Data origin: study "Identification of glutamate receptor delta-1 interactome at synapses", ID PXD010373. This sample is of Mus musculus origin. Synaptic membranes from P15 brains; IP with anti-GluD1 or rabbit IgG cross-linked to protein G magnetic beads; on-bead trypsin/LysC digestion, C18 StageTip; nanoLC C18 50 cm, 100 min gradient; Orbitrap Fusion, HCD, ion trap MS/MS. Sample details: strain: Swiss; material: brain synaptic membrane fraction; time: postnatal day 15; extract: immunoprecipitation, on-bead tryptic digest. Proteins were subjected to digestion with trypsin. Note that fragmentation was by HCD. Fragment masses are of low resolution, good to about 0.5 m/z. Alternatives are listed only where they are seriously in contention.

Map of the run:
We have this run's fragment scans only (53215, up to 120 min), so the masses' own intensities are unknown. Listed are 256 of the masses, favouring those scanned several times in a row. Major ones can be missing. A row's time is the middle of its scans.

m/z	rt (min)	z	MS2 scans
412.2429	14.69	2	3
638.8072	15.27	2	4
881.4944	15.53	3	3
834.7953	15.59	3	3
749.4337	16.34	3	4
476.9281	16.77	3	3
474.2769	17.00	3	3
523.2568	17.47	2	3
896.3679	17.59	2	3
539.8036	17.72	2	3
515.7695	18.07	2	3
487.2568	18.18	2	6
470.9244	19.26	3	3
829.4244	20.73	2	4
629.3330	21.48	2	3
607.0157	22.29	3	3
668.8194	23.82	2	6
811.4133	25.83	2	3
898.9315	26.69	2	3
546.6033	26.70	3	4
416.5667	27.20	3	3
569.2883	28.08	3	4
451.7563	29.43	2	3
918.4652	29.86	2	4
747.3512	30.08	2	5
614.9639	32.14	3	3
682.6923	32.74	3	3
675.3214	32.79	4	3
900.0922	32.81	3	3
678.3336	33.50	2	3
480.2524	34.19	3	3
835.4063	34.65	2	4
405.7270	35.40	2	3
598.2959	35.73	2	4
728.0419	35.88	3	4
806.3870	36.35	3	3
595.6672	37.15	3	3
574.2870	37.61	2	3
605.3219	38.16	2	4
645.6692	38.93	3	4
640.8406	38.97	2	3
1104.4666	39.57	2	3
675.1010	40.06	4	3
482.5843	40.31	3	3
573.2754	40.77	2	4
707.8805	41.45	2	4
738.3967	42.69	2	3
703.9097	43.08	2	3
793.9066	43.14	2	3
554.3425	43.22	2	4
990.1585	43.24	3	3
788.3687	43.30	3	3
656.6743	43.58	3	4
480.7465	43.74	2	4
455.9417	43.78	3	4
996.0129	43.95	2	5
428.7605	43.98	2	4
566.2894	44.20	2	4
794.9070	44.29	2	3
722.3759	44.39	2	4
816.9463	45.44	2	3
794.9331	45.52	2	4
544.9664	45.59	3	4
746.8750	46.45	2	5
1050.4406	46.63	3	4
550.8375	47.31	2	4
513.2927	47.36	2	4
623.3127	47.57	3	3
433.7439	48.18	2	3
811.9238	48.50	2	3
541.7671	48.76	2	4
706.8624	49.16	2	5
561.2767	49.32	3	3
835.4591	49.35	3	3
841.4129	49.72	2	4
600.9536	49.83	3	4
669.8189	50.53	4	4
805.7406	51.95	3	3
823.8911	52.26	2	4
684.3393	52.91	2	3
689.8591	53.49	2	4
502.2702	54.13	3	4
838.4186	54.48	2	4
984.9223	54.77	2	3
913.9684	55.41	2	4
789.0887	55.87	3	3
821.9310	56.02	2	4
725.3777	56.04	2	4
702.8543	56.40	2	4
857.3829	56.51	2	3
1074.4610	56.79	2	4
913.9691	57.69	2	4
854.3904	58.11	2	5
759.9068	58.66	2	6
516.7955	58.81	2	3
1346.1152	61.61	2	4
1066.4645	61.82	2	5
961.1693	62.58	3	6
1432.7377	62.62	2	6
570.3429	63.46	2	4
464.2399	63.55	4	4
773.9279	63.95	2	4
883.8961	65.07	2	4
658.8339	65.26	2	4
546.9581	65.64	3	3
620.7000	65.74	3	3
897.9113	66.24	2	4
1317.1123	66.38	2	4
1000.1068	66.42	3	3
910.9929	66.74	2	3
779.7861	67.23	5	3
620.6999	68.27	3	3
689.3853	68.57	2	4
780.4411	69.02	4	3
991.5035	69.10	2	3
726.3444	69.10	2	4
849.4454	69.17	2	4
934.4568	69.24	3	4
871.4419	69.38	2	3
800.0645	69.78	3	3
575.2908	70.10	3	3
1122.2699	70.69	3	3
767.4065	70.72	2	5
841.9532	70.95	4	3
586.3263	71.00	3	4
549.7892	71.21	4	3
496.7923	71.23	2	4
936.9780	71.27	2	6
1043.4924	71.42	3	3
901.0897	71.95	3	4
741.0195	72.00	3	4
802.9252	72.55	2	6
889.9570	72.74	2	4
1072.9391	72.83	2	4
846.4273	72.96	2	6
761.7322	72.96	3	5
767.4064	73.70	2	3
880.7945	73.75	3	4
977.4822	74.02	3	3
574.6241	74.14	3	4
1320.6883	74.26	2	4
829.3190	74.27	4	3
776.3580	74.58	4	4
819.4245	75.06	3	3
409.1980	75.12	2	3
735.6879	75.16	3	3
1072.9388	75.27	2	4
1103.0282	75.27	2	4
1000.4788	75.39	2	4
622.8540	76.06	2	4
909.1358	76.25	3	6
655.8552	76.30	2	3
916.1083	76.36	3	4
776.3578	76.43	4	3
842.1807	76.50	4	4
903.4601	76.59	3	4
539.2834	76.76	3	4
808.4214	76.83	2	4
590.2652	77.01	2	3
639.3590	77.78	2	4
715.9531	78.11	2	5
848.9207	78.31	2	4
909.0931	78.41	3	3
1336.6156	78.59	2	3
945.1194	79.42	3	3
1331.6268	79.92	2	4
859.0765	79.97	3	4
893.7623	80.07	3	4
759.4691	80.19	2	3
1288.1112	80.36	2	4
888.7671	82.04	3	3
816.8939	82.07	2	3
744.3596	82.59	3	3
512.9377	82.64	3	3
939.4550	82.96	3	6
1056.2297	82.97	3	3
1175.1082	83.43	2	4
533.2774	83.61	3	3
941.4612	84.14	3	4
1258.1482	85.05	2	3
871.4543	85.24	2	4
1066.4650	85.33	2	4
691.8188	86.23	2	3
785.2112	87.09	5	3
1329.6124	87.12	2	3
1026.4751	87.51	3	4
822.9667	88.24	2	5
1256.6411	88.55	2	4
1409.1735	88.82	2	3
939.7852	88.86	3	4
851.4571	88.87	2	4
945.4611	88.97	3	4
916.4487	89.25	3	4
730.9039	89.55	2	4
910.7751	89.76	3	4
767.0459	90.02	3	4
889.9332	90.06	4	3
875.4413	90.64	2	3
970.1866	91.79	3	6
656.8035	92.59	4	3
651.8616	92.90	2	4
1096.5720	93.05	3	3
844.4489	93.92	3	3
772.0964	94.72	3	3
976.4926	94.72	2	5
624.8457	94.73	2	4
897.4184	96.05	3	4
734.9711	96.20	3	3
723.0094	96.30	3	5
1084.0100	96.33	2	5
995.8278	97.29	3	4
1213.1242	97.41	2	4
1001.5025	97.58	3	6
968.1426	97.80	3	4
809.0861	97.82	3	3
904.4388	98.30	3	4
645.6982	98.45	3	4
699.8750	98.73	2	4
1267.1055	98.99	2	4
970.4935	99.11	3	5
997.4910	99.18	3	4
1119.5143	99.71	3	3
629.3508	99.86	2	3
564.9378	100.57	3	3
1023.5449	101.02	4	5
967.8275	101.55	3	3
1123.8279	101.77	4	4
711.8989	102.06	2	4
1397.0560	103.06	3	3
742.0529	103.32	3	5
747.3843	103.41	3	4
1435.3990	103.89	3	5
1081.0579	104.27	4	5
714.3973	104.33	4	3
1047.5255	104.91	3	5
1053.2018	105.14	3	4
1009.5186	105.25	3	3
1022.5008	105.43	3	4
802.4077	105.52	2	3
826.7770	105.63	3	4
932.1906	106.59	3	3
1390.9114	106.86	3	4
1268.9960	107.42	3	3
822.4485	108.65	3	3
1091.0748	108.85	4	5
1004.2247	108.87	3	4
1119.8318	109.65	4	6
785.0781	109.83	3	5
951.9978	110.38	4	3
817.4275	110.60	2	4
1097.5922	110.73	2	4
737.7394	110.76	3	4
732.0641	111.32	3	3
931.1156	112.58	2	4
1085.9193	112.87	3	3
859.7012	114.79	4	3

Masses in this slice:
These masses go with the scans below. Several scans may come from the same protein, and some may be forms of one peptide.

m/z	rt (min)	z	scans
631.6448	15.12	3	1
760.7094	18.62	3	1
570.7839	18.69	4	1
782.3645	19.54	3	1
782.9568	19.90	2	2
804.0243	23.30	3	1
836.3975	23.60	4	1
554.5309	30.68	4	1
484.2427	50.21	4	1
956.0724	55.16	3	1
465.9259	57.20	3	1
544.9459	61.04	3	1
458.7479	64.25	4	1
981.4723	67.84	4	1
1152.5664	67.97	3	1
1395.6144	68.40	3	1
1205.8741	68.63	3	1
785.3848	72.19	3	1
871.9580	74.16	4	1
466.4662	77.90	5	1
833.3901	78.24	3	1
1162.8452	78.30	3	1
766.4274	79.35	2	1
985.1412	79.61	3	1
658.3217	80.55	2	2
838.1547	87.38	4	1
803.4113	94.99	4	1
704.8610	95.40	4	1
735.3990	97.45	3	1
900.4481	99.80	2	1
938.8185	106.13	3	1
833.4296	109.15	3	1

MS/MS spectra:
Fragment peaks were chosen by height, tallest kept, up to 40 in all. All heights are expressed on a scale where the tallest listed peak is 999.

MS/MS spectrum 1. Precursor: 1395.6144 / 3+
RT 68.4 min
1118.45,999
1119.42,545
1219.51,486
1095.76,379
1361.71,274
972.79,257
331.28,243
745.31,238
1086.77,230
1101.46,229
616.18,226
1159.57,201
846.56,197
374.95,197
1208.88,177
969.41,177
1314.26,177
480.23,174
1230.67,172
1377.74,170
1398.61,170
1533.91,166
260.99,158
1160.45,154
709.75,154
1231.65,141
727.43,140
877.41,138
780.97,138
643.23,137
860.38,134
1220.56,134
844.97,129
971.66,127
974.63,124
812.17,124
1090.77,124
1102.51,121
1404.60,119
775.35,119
Annotated peaks: 480.23: y4, 643.23: y5, 1118.45: y9, 1219.51: y10, 1377.74: y12, 775.35: b7, 846.56: b8, 1159.57: b11, 1230.67: b12, 616.18: b12++, 1361.71: b13, 709.75: b14++, 745.31: b15++, 780.97: b16++, 844.97: b17++, 1095.76: b22++, 1404.60: b27++, 1533.91: b30++, 1101.46: y9-NH3, 331.28: b3-H2O, 1086.77: b22-H2O++, 974.63: b9 or b20++, 1102.51: y9-NH3 13C, 1119.42: y9 13C, 1160.45: b11 13C, 1220.56: y10 13C, 1231.65: b12 13C
Matches:
- NPHVQQAAQNAAMGAAQGAMNQPQTQYSATPNYTYSNEM as its M+1 isotope (prob. 0.50)
- NPHVQQAAQNAAMGAAQGAMN[Deamidated]QPQTQYSATPNYTYSNEM (prob. 0.10)
- NPHVQQAAQNAAMGAAQGAMNQPQTQYSATPN[Deamidated]YTYSNEM (prob. 0.05)
- NPHVQQAAQNAAMGAAQGAMNQ[Deamidated]PQTQYSATPNYTYSNEM (prob. 0.05)
Protein: Secretory carrier-associated membrane protein 5 (Scamp5, Q9JKD3), if the peptide is right

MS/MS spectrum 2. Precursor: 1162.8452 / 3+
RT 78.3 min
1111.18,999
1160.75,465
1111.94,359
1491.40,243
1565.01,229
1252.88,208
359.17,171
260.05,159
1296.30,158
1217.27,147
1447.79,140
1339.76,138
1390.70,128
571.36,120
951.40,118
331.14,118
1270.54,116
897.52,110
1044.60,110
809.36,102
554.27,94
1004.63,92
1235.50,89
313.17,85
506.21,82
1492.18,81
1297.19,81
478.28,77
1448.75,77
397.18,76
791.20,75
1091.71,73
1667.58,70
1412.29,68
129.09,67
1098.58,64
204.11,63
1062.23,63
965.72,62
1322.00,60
Annotated peaks: 897.52: y8, 1044.60: y9, 1270.54: y11, 1667.58: y15, 1111.18: y20++, 1160.75: y21++, 1217.27: y22++, 1252.88: y23++, 1296.30: y24++, 1339.76: y25++, 1447.79: y27++, 965.72: y27+++, 1491.40: y28++, 1565.01: y29++, 260.05: b3, 359.17: b4, 506.21: b5, 809.36: b8, 129.09: y1-H2O, 791.20: b8-H2O, 331.14: a4, 478.28: a5
Matches:
- SDGVFSDTSSAIVPSTHMPDANPEFSSGEMQMK (prob. 0.90)
Protein: Rab11 family-interacting protein 2 (Rab11fip2, G3XA57)

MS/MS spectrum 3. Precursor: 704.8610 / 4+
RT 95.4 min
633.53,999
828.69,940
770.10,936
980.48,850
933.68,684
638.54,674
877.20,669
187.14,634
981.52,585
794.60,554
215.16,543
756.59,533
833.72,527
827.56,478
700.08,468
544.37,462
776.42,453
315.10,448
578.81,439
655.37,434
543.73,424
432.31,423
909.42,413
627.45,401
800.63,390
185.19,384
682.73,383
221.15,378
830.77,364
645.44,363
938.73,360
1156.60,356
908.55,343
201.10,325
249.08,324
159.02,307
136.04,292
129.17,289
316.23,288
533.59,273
Annotated peaks: 645.44: y6, 776.42: y7, 1156.60: y11, 215.16: b2, 830.77: b14++, 129.17: y1-H2O, 187.14: a2, 159.02: W immonium
Matches:
- TLEPVWKEEASFELPGLLMQGSPEK as its M+1 isotope (prob. 0.90)
Protein: Rab11 family-interacting protein 2 (Rab11fip2, G3XA57)

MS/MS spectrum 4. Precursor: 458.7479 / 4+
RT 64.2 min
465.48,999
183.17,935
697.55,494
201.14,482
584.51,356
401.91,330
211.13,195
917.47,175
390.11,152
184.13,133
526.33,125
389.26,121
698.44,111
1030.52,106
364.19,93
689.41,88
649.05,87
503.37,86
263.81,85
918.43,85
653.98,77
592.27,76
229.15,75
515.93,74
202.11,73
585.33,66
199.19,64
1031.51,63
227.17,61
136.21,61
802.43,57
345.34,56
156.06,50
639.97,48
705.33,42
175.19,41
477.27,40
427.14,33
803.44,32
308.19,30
Annotated peaks: 175.19: y1, 389.26: y3, 526.33: y4, 263.81: y4++, 689.41: y5, 345.34: y5++, 917.47: y7, 584.51: y9++, 390.11: y9+++, 649.05: y10++, 697.55: y11++, 465.48: y11+++, 503.37: y12+++, 229.15: b2, 653.98: b11++, 639.97: y10-H2O++, 211.13: b2-H2O, 308.19: b3-H2O, 201.14: a2, 401.91: b7++ or y6++, 1030.52: y8 or b9, 136.21: Y immonium, 918.43: y7 13C
Matches:
- EVPIPEHIDIYHLTR (prob. 0.99)
Protein: ATP-binding cassette sub-family F member 2 (Abcf2, Q99LE6)

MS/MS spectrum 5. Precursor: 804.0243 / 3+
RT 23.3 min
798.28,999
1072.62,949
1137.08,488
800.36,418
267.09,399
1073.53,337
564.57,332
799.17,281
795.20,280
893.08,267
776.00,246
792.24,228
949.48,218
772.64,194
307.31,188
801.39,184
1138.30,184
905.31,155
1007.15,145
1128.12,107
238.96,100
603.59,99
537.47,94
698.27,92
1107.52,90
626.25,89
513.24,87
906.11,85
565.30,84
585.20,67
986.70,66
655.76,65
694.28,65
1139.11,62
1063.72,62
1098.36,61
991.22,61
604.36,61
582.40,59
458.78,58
Annotated peaks: 307.31: y5++, 537.47: y9++, 776.00: y14++, 893.08: y16++, 949.48: y17++, 1007.15: y18++, 1072.62: y19++, 1137.08: y20++, 267.09: b2, 513.24: b4, 626.25: b5, 1063.72: y19-H2O++, 1128.12: y20-H2O++, 798.28: precursor-H2O+++
Matches:
- HEMDLAYTSSSDESEDGRKPR (prob. 0.90)
Protein: Teneurin-1 (Tenm1, Q9WTS4)

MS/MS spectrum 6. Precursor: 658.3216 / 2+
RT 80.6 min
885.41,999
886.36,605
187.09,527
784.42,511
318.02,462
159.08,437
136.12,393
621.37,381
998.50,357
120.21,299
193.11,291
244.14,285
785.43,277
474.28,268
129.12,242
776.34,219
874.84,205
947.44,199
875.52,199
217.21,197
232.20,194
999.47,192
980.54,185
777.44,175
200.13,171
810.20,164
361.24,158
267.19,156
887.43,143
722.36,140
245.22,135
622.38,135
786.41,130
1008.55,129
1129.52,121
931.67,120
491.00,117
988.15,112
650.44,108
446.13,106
Annotated peaks: 232.20: y2, 361.24: y3, 474.28: y4, 621.37: y5, 784.42: y6, 885.41: y7, 998.50: y8, 1129.52: y9, 187.09: b2, 318.02: b3, 980.54: y8-H2O, 159.08: a2, 120.21: F immonium, 136.12: Y immonium, 622.38: y5 13C, 785.43: y6 13C, 886.36: y7 13C, 999.47: y8 13C
Matches:
- GEMLTYFLEGR (prob. 0.99)
Protein: Adenylate cyclase type 1 (Adcy1, O88444)

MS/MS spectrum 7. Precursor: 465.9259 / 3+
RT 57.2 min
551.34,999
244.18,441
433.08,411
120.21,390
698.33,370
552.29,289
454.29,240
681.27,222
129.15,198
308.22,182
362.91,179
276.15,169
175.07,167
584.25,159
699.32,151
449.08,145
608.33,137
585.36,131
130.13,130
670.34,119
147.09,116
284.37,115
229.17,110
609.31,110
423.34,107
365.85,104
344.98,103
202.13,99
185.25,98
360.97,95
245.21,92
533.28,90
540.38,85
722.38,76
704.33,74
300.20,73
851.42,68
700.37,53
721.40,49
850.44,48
Annotated peaks: 147.09: y1, 244.18: y2, 454.29: y4, 551.34: y5, 276.15: y5++, 584.25: b5, 423.34: b7++, 129.15: y1-H2O, 533.28: y5-H2O, 698.33: b6 or y6, 120.21: F immonium, 552.29: y5 13C
Matches:
- [Acetyl]-AEKVNNFPPLPK (prob. 0.99)
Protein: Secretory carrier-associated membrane protein 5 (Scamp5, Q9JKD3)

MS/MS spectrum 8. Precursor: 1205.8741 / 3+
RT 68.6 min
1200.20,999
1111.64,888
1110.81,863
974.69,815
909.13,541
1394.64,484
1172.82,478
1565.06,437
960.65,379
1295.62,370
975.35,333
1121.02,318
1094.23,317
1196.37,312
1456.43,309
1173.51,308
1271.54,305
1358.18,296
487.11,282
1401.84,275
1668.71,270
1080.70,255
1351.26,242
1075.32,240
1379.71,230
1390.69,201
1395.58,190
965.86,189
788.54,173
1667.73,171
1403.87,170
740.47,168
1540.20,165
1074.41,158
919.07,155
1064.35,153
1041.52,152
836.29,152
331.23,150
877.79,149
Annotated peaks: 1173.51: y10, 1667.73: y15, 1110.81: y20++, 1565.06: y29++, 331.23: b3, 487.11: b5, 836.29: b8, 1295.62: b13, 1394.64: b14, 909.13: b18++, 974.69: b19++, 1080.70: b21++, 1172.82: b23++, 1395.58: b14 13C
Matches:
- KSDGVFSDTSSAIVPSTHMPDANPEFSSGEMQMK as its M+1 isotope (prob. 0.75)
- KSDGVFSDTSSAIVPSTHMPDANPEFSSGEMQ[Deamidated]MK (prob. 0.05)
Either deamidation, or the instrument picked a heavier isotope.
Protein: Rab11 family-interacting protein 2 (Rab11fip2, G3XA57), if the peptide is right

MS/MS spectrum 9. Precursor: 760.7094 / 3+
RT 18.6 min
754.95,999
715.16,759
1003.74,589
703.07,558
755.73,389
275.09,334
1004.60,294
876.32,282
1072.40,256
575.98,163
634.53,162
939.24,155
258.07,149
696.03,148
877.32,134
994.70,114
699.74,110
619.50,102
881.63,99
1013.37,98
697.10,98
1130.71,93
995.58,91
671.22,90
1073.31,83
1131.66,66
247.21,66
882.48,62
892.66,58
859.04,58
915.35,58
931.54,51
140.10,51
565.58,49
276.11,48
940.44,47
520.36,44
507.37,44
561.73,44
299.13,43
Annotated peaks: 915.35: y7, 1130.71: y9, 634.53: y10++, 703.07: y11++, 881.63: y14++, 939.24: y15++, 1072.40: y17++, 715.16: y17+++, 876.32: b7, 1013.37: b8, 575.98: b9++, 619.50: b10++, 247.21: a2, 258.07: y2-NH3 or b2-NH3, 275.09: b2 or y2, 994.70: y16-H2O++ or b16-H2O++, 1003.74: y16++ or b16++, 754.95: precursor-H2O+++, 877.32: b7 13C, 1131.66: y9 13C
Matches:
- HHEDEIDHHSKEIERLQK (prob. 0.99)
Protein: ATPase inhibitor, mitochondrial (Atp5if1, O35143)

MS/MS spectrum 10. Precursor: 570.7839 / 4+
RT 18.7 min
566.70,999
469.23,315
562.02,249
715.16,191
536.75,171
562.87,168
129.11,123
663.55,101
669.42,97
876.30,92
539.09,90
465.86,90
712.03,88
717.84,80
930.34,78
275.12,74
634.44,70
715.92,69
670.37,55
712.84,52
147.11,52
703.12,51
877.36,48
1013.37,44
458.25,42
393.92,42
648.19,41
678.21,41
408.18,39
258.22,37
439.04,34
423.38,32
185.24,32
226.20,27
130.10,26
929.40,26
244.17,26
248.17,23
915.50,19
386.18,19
The same neutral mass as scan 9, at another charge and at about the same time. Shared peaks include scan 9's b7, b8, y7, y10++, y11++ and y17+++.
Annotated peaks: 147.11: y1, 393.92: y6++, 915.50: y7, 458.25: y7++, 634.44: y10++, 703.12: y11++, 469.23: y11+++, 715.16: y17+++, 648.19: b5, 876.30: b7, 1013.37: b8, 536.75: b13+++, 712.03: b17+++, 129.11: y1-H2O, 539.09: y13-H2O+++, 386.18: b3-H2O, 669.42: y16+++ or b16+++, 877.36: b7 13C
Matches:
- HHEDEIDHHSKEIERLQK (prob. 0.99)
Protein: ATPase inhibitor, mitochondrial (Atp5if1, O35143)

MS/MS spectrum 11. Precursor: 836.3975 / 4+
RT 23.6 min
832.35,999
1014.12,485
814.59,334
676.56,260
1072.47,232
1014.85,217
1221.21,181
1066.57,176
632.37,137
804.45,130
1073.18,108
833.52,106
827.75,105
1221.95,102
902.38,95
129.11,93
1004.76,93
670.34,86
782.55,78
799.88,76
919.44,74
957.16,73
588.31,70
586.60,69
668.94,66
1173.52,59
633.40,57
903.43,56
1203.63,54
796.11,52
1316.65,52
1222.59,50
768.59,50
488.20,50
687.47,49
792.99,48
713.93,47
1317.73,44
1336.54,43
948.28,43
Annotated peaks: 919.44: y7, 782.55: y12++, 1014.12: y16++, 676.56: y16+++, 1221.21: y20++, 814.59: y20+++, 1072.47: y27+++, 588.31: b5, 687.47: b6, 902.38: b8, 1203.63: b11, 1316.65: b12, 129.11: y1-H2O, 1336.54: b23-H2O++, 670.34: b6-NH3 or y10++, 903.43: b8 13C, 1317.73: b12 13C
Matches:
- KENSEVNTPGFLPNHDHSEQYEHNRVHK (prob. 0.90)
Protein: Zinc transporter ZIP10 (Slc39a10, Q6P5F6)

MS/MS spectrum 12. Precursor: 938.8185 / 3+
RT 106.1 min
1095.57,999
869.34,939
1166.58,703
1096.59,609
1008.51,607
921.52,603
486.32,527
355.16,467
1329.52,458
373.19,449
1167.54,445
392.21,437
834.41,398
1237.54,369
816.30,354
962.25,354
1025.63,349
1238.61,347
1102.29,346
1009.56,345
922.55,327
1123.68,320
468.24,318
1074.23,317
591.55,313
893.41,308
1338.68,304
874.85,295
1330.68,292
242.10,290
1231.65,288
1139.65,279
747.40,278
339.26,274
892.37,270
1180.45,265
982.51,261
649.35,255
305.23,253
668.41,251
Annotated peaks: 305.23: y3, 392.21: y4, 747.40: y7, 834.41: y8, 921.52: y9, 1008.51: y10, 1095.57: y11, 1166.58: y12, 1237.54: y13, 1338.68: y14, 962.25: y19++, 373.19: b4, 486.32: b5, 649.35: b6, 892.37: b8, 242.10: b3-H2O, 355.16: b4-H2O, 468.24: b5-H2O, 922.55: y9 13C, 1009.56: y10 13C, 1096.59: y11 13C, 1167.54: y12 13C, 1238.61: y13 13C
Matches:
- SATLLYDQPLQVFTAASSSSELLSGTK (prob. 0.99)
Protein: Erbin (Erbin, Q80TH2)

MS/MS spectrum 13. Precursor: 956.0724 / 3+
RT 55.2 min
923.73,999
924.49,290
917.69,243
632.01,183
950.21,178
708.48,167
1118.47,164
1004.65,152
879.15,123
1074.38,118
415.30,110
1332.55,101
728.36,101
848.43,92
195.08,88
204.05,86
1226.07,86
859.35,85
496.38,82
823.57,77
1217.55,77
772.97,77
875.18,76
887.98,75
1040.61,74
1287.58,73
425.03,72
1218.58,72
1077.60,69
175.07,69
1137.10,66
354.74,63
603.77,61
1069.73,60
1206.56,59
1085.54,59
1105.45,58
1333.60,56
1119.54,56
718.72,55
Annotated peaks: 175.07: y1, 496.38: y4, 354.74: y6++, 1074.38: y10, 875.18: y16++, 1004.65: y19++, 195.08: b2, 728.36: b6, 859.35: b7, 1118.47: b10, 1217.55: b11, 1332.55: b12, 848.43: y8-H3PO4, 1105.45: y11-H3PO4, 1206.56: y12-H3PO4, 603.77: y12-H3PO4++, 718.72: y14-H3PO4++, 1085.54: y21-H3PO4++, 772.97: b14-H2O++, 823.57: b15-H2O++, 887.98: b16-H2O++, 1137.10: b22-H3PO4++, 708.48: y6 or b13-H2O++, 923.73: precursor-H3PO4+++, 950.21: precursor-H2O+++, 1218.58: b11 13C, 1333.60: b12 13C
Matches:
- HGYQLEMGSDVDTETEGAAS[Phospho]PDHALR (prob. 0.98)
Protein: Teneurin-1 (Tenm1, Q9WTS4)

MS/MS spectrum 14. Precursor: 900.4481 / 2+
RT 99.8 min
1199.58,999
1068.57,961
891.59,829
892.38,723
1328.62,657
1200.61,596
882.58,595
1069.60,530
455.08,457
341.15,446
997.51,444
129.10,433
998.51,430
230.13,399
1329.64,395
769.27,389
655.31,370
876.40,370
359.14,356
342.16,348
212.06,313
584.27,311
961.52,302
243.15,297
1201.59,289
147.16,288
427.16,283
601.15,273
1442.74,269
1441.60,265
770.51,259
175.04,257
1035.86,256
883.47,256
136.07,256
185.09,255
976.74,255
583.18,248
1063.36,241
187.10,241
Annotated peaks: 147.16: y1, 655.31: y5, 769.27: y6, 882.58: y7, 997.51: y8, 1068.57: y9, 1199.58: y10, 1328.62: y11, 1441.60: y12, 230.13: b2, 359.14: b3, 601.15: b5, 129.10: y1-H2O, 243.15: y2-NH3, 212.06: b2-H2O, 341.15: b3-H2O, 583.18: b5-H2O, 584.27: b5-NH3, 891.59: precursor-H2O++, 883.47: y7 13C, 1069.60: y9 13C, 1200.61: y10 13C, 1329.64: y11 13C, 1442.74: y12 13C
Matches:
- QTELEMADLNFFTLK (prob. 0.99)
Protein: Adenylate cyclase type 1 (Adcy1, O88444)

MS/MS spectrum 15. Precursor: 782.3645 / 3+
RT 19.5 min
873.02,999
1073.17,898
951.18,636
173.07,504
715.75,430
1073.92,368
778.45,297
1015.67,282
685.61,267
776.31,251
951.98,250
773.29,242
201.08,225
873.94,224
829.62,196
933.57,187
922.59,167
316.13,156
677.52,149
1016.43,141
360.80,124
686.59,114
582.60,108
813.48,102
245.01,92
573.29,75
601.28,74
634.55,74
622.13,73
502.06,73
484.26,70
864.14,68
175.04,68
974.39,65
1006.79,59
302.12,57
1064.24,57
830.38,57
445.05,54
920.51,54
Annotated peaks: 175.04: y1, 360.80: y6++, 622.13: y10++, 829.62: y14++, 873.02: y15++, 582.60: y15+++, 922.59: y16++, 951.18: y17++, 634.55: y17+++, 1015.67: y18++, 677.52: y18+++, 1073.17: y19++, 201.08: b2, 316.13: b3, 445.05: b4, 502.06: b5, 601.28: b6, 813.48: b15++, 974.39: b18++, 864.14: y15-H2O++, 484.26: b5-H2O, 173.07: a2, 573.29: a6, 715.75: y12++ or y19+++, 776.31: precursor-H2O+++
Matches:
- SLDEGVSVEGEKEHEPHSSHR (prob. 0.99)
Protein: Voltage-dependent R-type calcium channel subunit alpha-1E (Cacna1e, Q61290)

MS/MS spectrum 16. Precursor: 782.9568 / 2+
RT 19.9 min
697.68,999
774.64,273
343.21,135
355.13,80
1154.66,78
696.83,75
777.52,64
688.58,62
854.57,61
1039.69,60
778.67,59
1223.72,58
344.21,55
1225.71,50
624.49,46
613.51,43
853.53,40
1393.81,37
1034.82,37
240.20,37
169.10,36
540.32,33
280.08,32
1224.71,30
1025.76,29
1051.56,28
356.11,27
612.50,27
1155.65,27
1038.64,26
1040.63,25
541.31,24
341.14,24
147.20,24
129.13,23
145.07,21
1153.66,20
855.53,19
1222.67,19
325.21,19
Annotated peaks: 147.20: y1, 343.21: y3, 853.53: y8, 1038.64: y10, 1153.66: y11, 696.83: y14++, 341.14: b4, 1222.67: b13, 129.13: y1-H2O, 325.21: y3-H2O, 145.07: a2
Matches:
- ATPAADGKAPLTKPVK (prob. 0.90)
Protein: Cell cycle exit and neuronal differentiation protein 1 (Cend1, Q9JKC6)

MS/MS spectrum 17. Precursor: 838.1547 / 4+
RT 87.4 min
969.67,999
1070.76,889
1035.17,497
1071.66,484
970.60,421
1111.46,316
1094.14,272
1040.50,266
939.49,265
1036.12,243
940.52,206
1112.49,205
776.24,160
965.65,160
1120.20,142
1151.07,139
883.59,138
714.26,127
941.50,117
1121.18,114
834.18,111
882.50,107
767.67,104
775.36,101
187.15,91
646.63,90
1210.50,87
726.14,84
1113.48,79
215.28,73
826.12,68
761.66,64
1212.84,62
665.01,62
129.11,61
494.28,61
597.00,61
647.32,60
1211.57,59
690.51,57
Annotated peaks: 494.28: y4, 882.50: y7, 939.49: y8, 1040.50: y9, 1111.46: y10, 1210.50: y11, 726.14: b15++, 775.36: b16++, 826.12: b17++, 883.59: b18++, 969.67: b20++, 1035.17: b21++, 690.51: b21+++, 1070.76: b22++, 714.26: b22+++, 1120.20: b23++, 1112.49: y10 13C, 1211.57: y11 13C
Matches:
- AGVLAGHDNRVSCLGVTDDGMAVATGSWDSFLK (prob. 0.90)
Protein: Guanine nucleotide-binding protein G(I)/G(S)/G(T) subunit beta-1 (Gnb1, P62874) (or a close relative)

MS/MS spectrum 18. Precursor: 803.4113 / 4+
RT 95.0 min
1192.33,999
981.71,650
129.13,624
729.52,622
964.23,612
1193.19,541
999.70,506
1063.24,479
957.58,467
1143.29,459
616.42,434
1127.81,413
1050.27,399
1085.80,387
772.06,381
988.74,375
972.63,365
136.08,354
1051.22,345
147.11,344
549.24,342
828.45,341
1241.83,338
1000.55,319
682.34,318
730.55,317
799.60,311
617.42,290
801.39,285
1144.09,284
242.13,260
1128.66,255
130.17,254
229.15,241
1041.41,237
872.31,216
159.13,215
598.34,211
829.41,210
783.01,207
Annotated peaks: 147.11: y1, 616.42: y5, 729.52: y6, 828.45: y7, 957.58: y8, 964.23: y16++, 999.70: y17++, 1050.27: y18++, 1085.80: y19++, 1143.29: y20++, 242.13: b2, 682.34: b6, 981.71: b18++, 1063.24: b19++, 1127.81: b20++, 1192.33: b21++, 1241.83: b22++, 129.13: y1-H2O, 229.15: y2-NH3, 598.34: y5-H2O, 972.63: b18-H2O++, 1041.41: b9 or y18-H2O++, 136.08: Y immonium, 730.55: y6 13C, 829.41: y7 13C
Matches:
- KIPDNNPFDATAGYRSLTYEEVLQELVK (prob. 0.99)
Protein: Rab11 family-interacting protein 2 (Rab11fip2, G3XA57)

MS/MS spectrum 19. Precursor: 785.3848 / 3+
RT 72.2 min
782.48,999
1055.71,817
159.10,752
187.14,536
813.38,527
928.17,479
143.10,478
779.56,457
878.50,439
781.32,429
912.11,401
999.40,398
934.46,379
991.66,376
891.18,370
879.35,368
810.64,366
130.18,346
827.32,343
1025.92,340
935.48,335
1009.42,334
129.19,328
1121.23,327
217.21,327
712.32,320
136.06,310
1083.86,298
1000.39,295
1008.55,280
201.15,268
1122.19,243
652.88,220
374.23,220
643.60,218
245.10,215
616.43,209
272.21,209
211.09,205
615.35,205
Annotated peaks: 934.46: y15++, 1055.71: y17++, 1121.23: y18++, 245.10: b2, 374.23: b3, 616.43: y5-H2O, 217.21: a2, 136.06: Y immonium
Matches:
- LMELYERLEELDADKAEMR (prob. 0.90)
Protein: ATP-binding cassette sub-family F member 2 (Abcf2, Q99LE6)

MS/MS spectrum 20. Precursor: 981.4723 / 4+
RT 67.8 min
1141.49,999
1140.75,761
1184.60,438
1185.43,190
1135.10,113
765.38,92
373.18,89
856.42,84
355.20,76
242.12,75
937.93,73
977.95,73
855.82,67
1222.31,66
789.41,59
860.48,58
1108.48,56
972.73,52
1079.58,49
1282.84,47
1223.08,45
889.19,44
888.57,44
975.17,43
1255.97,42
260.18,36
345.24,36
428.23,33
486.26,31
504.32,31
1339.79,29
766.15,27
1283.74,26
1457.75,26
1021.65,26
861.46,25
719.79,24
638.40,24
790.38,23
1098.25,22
Annotated peaks: 638.40: y6, 1282.84: y23++, 1339.79: y24++, 1457.75: y26++, 1108.48: y30+++, 1184.60: y32+++, 260.18: b3, 373.18: b4, 504.32: b5, 242.12: b3-H2O, 355.20: b4-H2O, 486.26: b5-H2O
Matches:
- ASTIMPSSSFHVNPTSSEDLRKIPDNNPFDATAGYR (prob. 0.90)
Protein: Rab11 family-interacting protein 2 (Rab11fip2, G3XA57)

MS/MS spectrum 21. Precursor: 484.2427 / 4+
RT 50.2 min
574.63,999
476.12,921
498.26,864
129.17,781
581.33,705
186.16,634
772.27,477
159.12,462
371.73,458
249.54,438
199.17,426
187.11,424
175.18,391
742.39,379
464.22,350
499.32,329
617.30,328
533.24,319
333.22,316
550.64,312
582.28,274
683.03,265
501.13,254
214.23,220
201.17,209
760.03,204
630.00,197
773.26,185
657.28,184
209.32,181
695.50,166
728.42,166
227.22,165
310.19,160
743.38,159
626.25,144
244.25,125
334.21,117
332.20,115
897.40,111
Annotated peaks: 175.18: y1, 201.17: y3++, 498.26: y4, 626.25: y5, 630.00: y10++, 695.50: y11++, 464.22: y11+++, 760.03: y12++, 574.63: y14+++, 214.23: b2, 186.16: a2, 501.13: y8++ or y12-H2O+++, 499.32: y4 13C
Matches:
- NVAMEMKEDFLKPPER (prob. 0.99)
Protein: Adenylate cyclase type 1 (Adcy1, O88444)

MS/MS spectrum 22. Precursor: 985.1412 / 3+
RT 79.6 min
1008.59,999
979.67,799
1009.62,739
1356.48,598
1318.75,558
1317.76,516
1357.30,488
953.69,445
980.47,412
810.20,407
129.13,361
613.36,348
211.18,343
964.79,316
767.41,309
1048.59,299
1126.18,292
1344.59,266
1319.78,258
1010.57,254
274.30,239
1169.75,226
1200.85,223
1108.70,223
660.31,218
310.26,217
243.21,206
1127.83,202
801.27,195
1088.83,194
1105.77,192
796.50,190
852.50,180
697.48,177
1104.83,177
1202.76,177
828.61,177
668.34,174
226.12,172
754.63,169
Annotated peaks: 274.30: y2, 613.36: y5, 828.61: y7, 1088.83: y9, 1202.76: y10, 754.63: y13++, 953.69: y16++, 1169.75: y20++, 1356.48: y23++, 243.21: b2, 1048.59: b9, 767.41: b13++, 226.12: b2-NH3
Matches:
- KNPFEESSEPWDSSMNLFSKPIEVR (prob. 0.90)
Protein: Rab11 family-interacting protein 2 (Rab11fip2, G3XA57)

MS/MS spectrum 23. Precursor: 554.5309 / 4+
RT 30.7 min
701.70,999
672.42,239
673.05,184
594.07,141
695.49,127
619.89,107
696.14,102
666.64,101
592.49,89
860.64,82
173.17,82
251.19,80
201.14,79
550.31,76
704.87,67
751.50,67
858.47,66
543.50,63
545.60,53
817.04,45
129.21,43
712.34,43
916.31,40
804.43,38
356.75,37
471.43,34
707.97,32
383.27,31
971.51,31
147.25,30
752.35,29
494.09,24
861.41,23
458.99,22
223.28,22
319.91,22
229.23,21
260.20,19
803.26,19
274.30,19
Annotated peaks: 147.25: y1, 804.43: y7, 543.50: y10++, 707.97: y13++, 751.50: y14++, 817.04: y15++, 860.64: y16++, 619.89: y17+++, 672.42: y19+++, 701.70: y20+++, 201.14: b2, 916.31: b9, 695.49: y20-H2O+++, 696.14: b7-H2O, 173.17: a2, 594.07: y11++ or b12++, 666.64: y19-H2O+++ or y19-NH3+++
Matches:
- LSSAHSMSDLTGSHLSSEKLK (prob. 0.99)
Protein: Rab11 family-interacting protein 2 (Rab11fip2, G3XA57)

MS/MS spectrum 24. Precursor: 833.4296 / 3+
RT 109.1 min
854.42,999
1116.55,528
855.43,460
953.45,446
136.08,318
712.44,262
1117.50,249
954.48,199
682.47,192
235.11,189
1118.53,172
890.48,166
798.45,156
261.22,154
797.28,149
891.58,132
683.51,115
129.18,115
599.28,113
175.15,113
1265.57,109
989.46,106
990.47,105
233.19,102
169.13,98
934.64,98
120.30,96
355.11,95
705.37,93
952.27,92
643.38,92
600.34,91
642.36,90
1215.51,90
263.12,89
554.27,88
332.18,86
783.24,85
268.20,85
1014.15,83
Annotated peaks: 175.15: y1, 268.20: y4++, 682.47: y5, 797.28: y6, 854.42: y7, 953.45: y8, 1116.55: y9, 1215.51: y10, 261.22: b2, 332.18: b3, 712.44: b7, 642.36: b14++, 233.19: a2, 599.28: b6 or b13++, 136.08: Y immonium, 855.43: y7 13C, 954.48: y8 13C, 1117.50: y9 13C
Matches:
- LFAPVALASGPDGSVYVGDFNFVR (prob. 0.99)
Protein: Teneurin-1 (Tenm1, Q9WTS4)

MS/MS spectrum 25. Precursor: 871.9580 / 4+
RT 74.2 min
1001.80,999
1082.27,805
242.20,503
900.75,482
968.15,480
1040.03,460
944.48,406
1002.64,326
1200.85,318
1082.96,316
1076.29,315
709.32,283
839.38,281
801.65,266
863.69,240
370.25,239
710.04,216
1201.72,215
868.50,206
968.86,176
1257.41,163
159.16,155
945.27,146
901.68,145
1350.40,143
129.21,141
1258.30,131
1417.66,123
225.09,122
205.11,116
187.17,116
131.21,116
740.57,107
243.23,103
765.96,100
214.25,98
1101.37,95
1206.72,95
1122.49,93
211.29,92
Annotated peaks: 1417.66: y12, 709.32: y12++, 1200.85: y21++, 1257.41: y22++, 1350.40: y23++, 900.75: y23+++, 944.48: y24+++, 968.15: y25+++, 1001.80: y26+++, 1082.27: y28+++, 242.20: b2, 370.25: b3, 1082.96: b19++, 225.09: b2-NH3, 214.25: a2, 129.21: y1-H2O or y2-H2O++, 159.16: W immonium
Matches:
- LQQLTAMWLSDNQSKPLIPLQKETDTETQK (prob. 0.90)
Protein: Erbin (Erbin, Q80TH2)

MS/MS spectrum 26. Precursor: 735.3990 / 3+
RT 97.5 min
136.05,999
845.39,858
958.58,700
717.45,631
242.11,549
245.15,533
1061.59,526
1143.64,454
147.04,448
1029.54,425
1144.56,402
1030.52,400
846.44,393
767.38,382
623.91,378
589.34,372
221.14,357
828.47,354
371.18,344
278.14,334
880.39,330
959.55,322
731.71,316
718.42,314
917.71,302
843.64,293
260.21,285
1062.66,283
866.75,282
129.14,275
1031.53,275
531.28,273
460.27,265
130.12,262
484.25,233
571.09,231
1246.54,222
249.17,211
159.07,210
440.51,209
Annotated peaks: 147.04: y1, 260.21: y2, 460.27: y4, 589.34: y5, 717.45: y6, 845.39: y7, 958.58: y8, 1143.64: y10, 917.71: y16++, 242.11: b2, 371.18: b3, 484.25: b4, 1061.59: b9, 531.28: b9++, 1246.54: b11, 623.91: b11++, 129.14: y1-H2O, 828.47: y7-NH3, 767.38: b7-H2O, 1029.54: y9 or b18++, 136.05: Y immonium, 718.42: y6 13C, 846.44: y7 13C, 959.55: y8 13C, 1062.66: b9 13C, 1144.56: y10 13C
Matches:
- IQELEATLYNALQQETVIK (prob. 0.99)
Protein: Janus kinase and microtubule interacting protein 2 (Jakmip2, D3YXK0)

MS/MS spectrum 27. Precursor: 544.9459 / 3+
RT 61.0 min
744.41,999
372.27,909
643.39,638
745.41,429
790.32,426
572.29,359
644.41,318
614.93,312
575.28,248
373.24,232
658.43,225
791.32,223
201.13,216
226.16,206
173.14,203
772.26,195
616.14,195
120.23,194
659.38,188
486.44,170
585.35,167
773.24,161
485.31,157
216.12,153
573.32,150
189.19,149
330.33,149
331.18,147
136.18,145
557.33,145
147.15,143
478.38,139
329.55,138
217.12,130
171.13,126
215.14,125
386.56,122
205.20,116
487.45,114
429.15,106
Annotated peaks: 147.15: y1, 372.27: y3, 485.31: y4, 572.29: y5, 643.39: y6, 744.41: y7, 216.12: b2, 575.28: b5, 790.32: b7, 557.33: b5-H2O, 120.23: F immonium, 373.24: y3 13C, 573.32: y5 13C, 644.41: y6 13C, 745.41: y7 13C, 791.32: b7 13C
Matches:
- QSDPFTNVTASLPQK (prob. 0.99)
Protein: Rab11 family-interacting protein 2 (Rab11fip2, G3XA57)

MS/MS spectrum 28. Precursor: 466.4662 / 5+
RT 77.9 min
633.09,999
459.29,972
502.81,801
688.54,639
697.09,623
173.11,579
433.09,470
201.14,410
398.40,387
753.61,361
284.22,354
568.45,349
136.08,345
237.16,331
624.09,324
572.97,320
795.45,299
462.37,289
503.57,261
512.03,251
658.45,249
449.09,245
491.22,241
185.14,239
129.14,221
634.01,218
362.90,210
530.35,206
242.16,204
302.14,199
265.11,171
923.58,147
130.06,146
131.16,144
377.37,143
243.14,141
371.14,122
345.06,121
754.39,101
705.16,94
Annotated peaks: 530.35: y4, 658.45: y5, 795.45: y6, 398.40: y6++, 923.58: y7, 462.37: y7++, 512.03: y8++, 568.45: y9++, 633.09: y10++, 697.09: y11++, 753.61: y12++, 502.81: y12+++, 201.14: b2, 302.14: b3, 284.22: b3-H2O, 173.11: a2, 136.08: Y immonium
Matches:
- SLTYEEVLQELVKHKELLR as its M+1 isotope (prob. 0.99)
Protein: Rab11 family-interacting protein 2 (Rab11fip2, G3XA57)

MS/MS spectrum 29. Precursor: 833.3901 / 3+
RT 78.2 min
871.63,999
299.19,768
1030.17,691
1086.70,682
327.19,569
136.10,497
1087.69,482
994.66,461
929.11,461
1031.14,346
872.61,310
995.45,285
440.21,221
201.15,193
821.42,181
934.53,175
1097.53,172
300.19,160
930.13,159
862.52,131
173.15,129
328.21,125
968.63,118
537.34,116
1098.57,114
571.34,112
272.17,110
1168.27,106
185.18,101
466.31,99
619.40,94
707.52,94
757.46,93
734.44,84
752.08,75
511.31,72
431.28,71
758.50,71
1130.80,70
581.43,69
Annotated peaks: 619.40: y5, 734.44: y6, 821.42: y7, 934.53: y8, 1097.53: y9, 871.63: y15++, 581.43: y15+++, 929.11: y16++, 994.66: y17++, 1030.17: y18++, 1086.70: y19++, 1168.27: y20++, 327.19: b2, 440.21: b3, 511.31: b4, 862.52: y15-H2O++, 299.19: a2, 757.46: y13++ or b6, 136.10: Y immonium
Matches:
- YYLAMDPMSESLYLSDTNTRK (prob. 0.99)
Protein: Teneurin-1 (Tenm1, Q9WTS4)

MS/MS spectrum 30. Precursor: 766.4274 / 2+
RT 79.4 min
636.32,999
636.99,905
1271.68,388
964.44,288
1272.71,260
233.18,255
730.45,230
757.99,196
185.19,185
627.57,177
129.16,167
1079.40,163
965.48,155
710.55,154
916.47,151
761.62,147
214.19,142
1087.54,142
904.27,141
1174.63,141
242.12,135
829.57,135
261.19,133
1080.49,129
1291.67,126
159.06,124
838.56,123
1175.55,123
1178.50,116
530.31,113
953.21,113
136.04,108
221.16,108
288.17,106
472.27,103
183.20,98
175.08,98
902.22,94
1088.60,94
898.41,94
Annotated peaks: 175.08: y1, 288.17: y2, 530.31: y4, 730.45: y6, 829.57: y7, 916.47: y8, 1087.54: y10, 1174.63: y11, 1271.68: y12, 636.32: y12++, 261.19: b2, 233.18: a2, 1088.60: y10 13C, 1175.55: y11 13C, 1272.71: y12 13C
Matches:
- IFPSGNSVSILELR (prob. 0.99)
Protein: Teneurin-1 (Tenm1, Q9WTS4)

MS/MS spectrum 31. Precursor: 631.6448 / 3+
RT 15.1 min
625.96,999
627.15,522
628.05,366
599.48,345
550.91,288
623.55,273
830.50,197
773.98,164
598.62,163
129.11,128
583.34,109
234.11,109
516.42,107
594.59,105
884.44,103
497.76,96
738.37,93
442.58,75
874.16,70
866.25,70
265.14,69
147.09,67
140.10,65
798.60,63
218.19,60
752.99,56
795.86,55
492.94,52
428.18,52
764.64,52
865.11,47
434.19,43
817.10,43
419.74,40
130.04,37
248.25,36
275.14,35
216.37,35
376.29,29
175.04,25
Annotated peaks: 147.09: y1, 234.11: y2, 550.91: y14+++, 866.25: b8, 497.76: b9++, 738.37: b13++, 773.98: b14++, 516.42: b14+++, 830.50: b15++, 129.11: b2 or y1-H2O, 625.96: precursor-H2O+++
Matches:
- AGDLRSEHQSHQEAISK (prob. 0.90)
Protein: Janus kinase and microtubule interacting protein 2 (Jakmip2, D3YXK0)

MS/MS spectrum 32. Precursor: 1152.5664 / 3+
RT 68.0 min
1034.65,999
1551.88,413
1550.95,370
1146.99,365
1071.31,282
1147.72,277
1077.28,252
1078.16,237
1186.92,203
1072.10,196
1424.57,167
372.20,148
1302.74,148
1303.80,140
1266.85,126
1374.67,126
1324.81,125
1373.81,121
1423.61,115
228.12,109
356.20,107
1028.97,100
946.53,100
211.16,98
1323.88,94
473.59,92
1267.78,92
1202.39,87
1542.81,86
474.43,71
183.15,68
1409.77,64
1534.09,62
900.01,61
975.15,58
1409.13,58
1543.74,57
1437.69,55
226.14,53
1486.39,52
Annotated peaks: 372.20: y3, 1302.74: y12, 1202.39: y22++, 1266.85: y23++, 1323.88: y24++, 1373.81: y25++, 1550.95: y29++, 1034.65: y29+++, 228.12: b2, 356.20: b3, 1486.39: b28++, 1542.81: b29++, 1028.97: b29+++, 211.16: b2-NH3, 1077.28: y30+++ or b20++, 1146.99: precursor-H2O+++, 1303.80: y12 13C
Matches:
- LNQPGSIVDEGEHSFGRQSDPFTNVTASLPQK (prob. 0.90)
Protein: Rab11 family-interacting protein 2 (Rab11fip2, G3XA57)

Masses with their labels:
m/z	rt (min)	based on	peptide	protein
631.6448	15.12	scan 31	AGDLRSEHQSHQEAISK	Jakmip2
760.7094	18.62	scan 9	HHEDEIDHHSKEIERLQK	Atp5if1
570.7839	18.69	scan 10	HHEDEIDHHSKEIERLQK	Atp5if1
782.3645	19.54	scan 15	SLDEGVSVEGEKEHEPHSSHR	Cacna1e
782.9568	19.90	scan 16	ATPAADGKAPLTKPVK	Cend1
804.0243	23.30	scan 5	HEMDLAYTSSSDESEDGRKPR	Tenm1
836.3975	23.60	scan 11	KENSEVNTPGFLPNHDHSEQYEHNRVHK	Slc39a10
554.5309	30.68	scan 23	LSSAHSMSDLTGSHLSSEKLK	Rab11fip2
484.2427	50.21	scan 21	NVAMEMKEDFLKPPER	Adcy1
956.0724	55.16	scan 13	HGYQLEMGSDVDTETEGAAS[Phospho]PDHALR	Tenm1
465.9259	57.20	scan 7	[Acetyl]-AEKVNNFPPLPK	Scamp5
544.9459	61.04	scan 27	QSDPFTNVTASLPQK	Rab11fip2
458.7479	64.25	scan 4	EVPIPEHIDIYHLTR	Abcf2
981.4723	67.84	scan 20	ASTIMPSSSFHVNPTSSEDLRKIPDNNPFDATAGYR	Rab11fip2
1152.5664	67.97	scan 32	LNQPGSIVDEGEHSFGRQSDPFTNVTASLPQK	Rab11fip2
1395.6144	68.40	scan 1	NPHVQQAAQNAAMGAAQGAMNQPQTQYSATPNYTYSNEM as its M+1 isotope (only a guess)	Scamp5, if the peptide is right
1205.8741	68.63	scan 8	KSDGVFSDTSSAIVPSTHMPDANPEFSSGEMQMK as its M+1 isotope (uncertain)	Rab11fip2, if the peptide is right
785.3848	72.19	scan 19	LMELYERLEELDADKAEMR	Abcf2
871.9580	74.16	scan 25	LQQLTAMWLSDNQSKPLIPLQKETDTETQK	Erbin
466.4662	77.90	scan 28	SLTYEEVLQELVKHKELLR as its M+1 isotope	Rab11fip2
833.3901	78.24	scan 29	YYLAMDPMSESLYLSDTNTRK	Tenm1
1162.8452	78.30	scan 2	SDGVFSDTSSAIVPSTHMPDANPEFSSGEMQMK	Rab11fip2
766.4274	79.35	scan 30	IFPSGNSVSILELR	Tenm1
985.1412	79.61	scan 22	KNPFEESSEPWDSSMNLFSKPIEVR	Rab11fip2
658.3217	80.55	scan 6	GEMLTYFLEGR	Adcy1
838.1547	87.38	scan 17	AGVLAGHDNRVSCLGVTDDGMAVATGSWDSFLK	Gnb1 (or a close relative)
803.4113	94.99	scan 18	KIPDNNPFDATAGYRSLTYEEVLQELVK	Rab11fip2
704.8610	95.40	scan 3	TLEPVWKEEASFELPGLLMQGSPEK as its M+1 isotope	Rab11fip2
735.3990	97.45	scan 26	IQELEATLYNALQQETVIK	Jakmip2
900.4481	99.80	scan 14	QTELEMADLNFFTLK	Adcy1
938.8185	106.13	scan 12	SATLLYDQPLQVFTAASSSSELLSGTK	Erbin
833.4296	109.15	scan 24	LFAPVALASGPDGSVYVGDFNFVR	Tenm1

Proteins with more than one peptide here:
- Scans 2, 3, 18, 20, 22, 23, 27, 28 and 32: 9 peptides of Rab11 family-interacting protein 2 (Rab11fip2, G3XA57). These scans cover residues 55-79, 176-208, 222-242, 283-314, 322-346 and 414-468 of its 512 residues. Scan 8 may belong here too.
- Scans 4 and 19: 2 peptides of ATP-binding cassette sub-family F member 2 (Abcf2, Q99LE6). These scans cover residues 140-154 and 194-212 of its 628 residues.
- Scans 5, 13, 24, 29 and 30: 5 peptides of Teneurin-1 (Tenm1, Q9WTS4). These scans cover residues 17-37, 97-122, 1193-1216, 1218-1231 and 1245-1265 of its 2731 residues.
- Scans 6, 14 and 21: 3 peptides of Adenylate cyclase type 1 (Adcy1, O88444). These scans cover residues 273-288, 576-590 and 1046-1056 of its 1118 residues.
- Scans 12 and 25: 2 peptides of Erbin (Erbin, Q80TH2). These scans cover residues 390-419 and 912-938 of its 1402 residues.
- Scans 26 and 31: 2 peptides of Janus kinase and microtubule interacting protein 2 (Jakmip2, D3YXK0). These scans cover residues 181-197 and 716-734 of its 820 residues.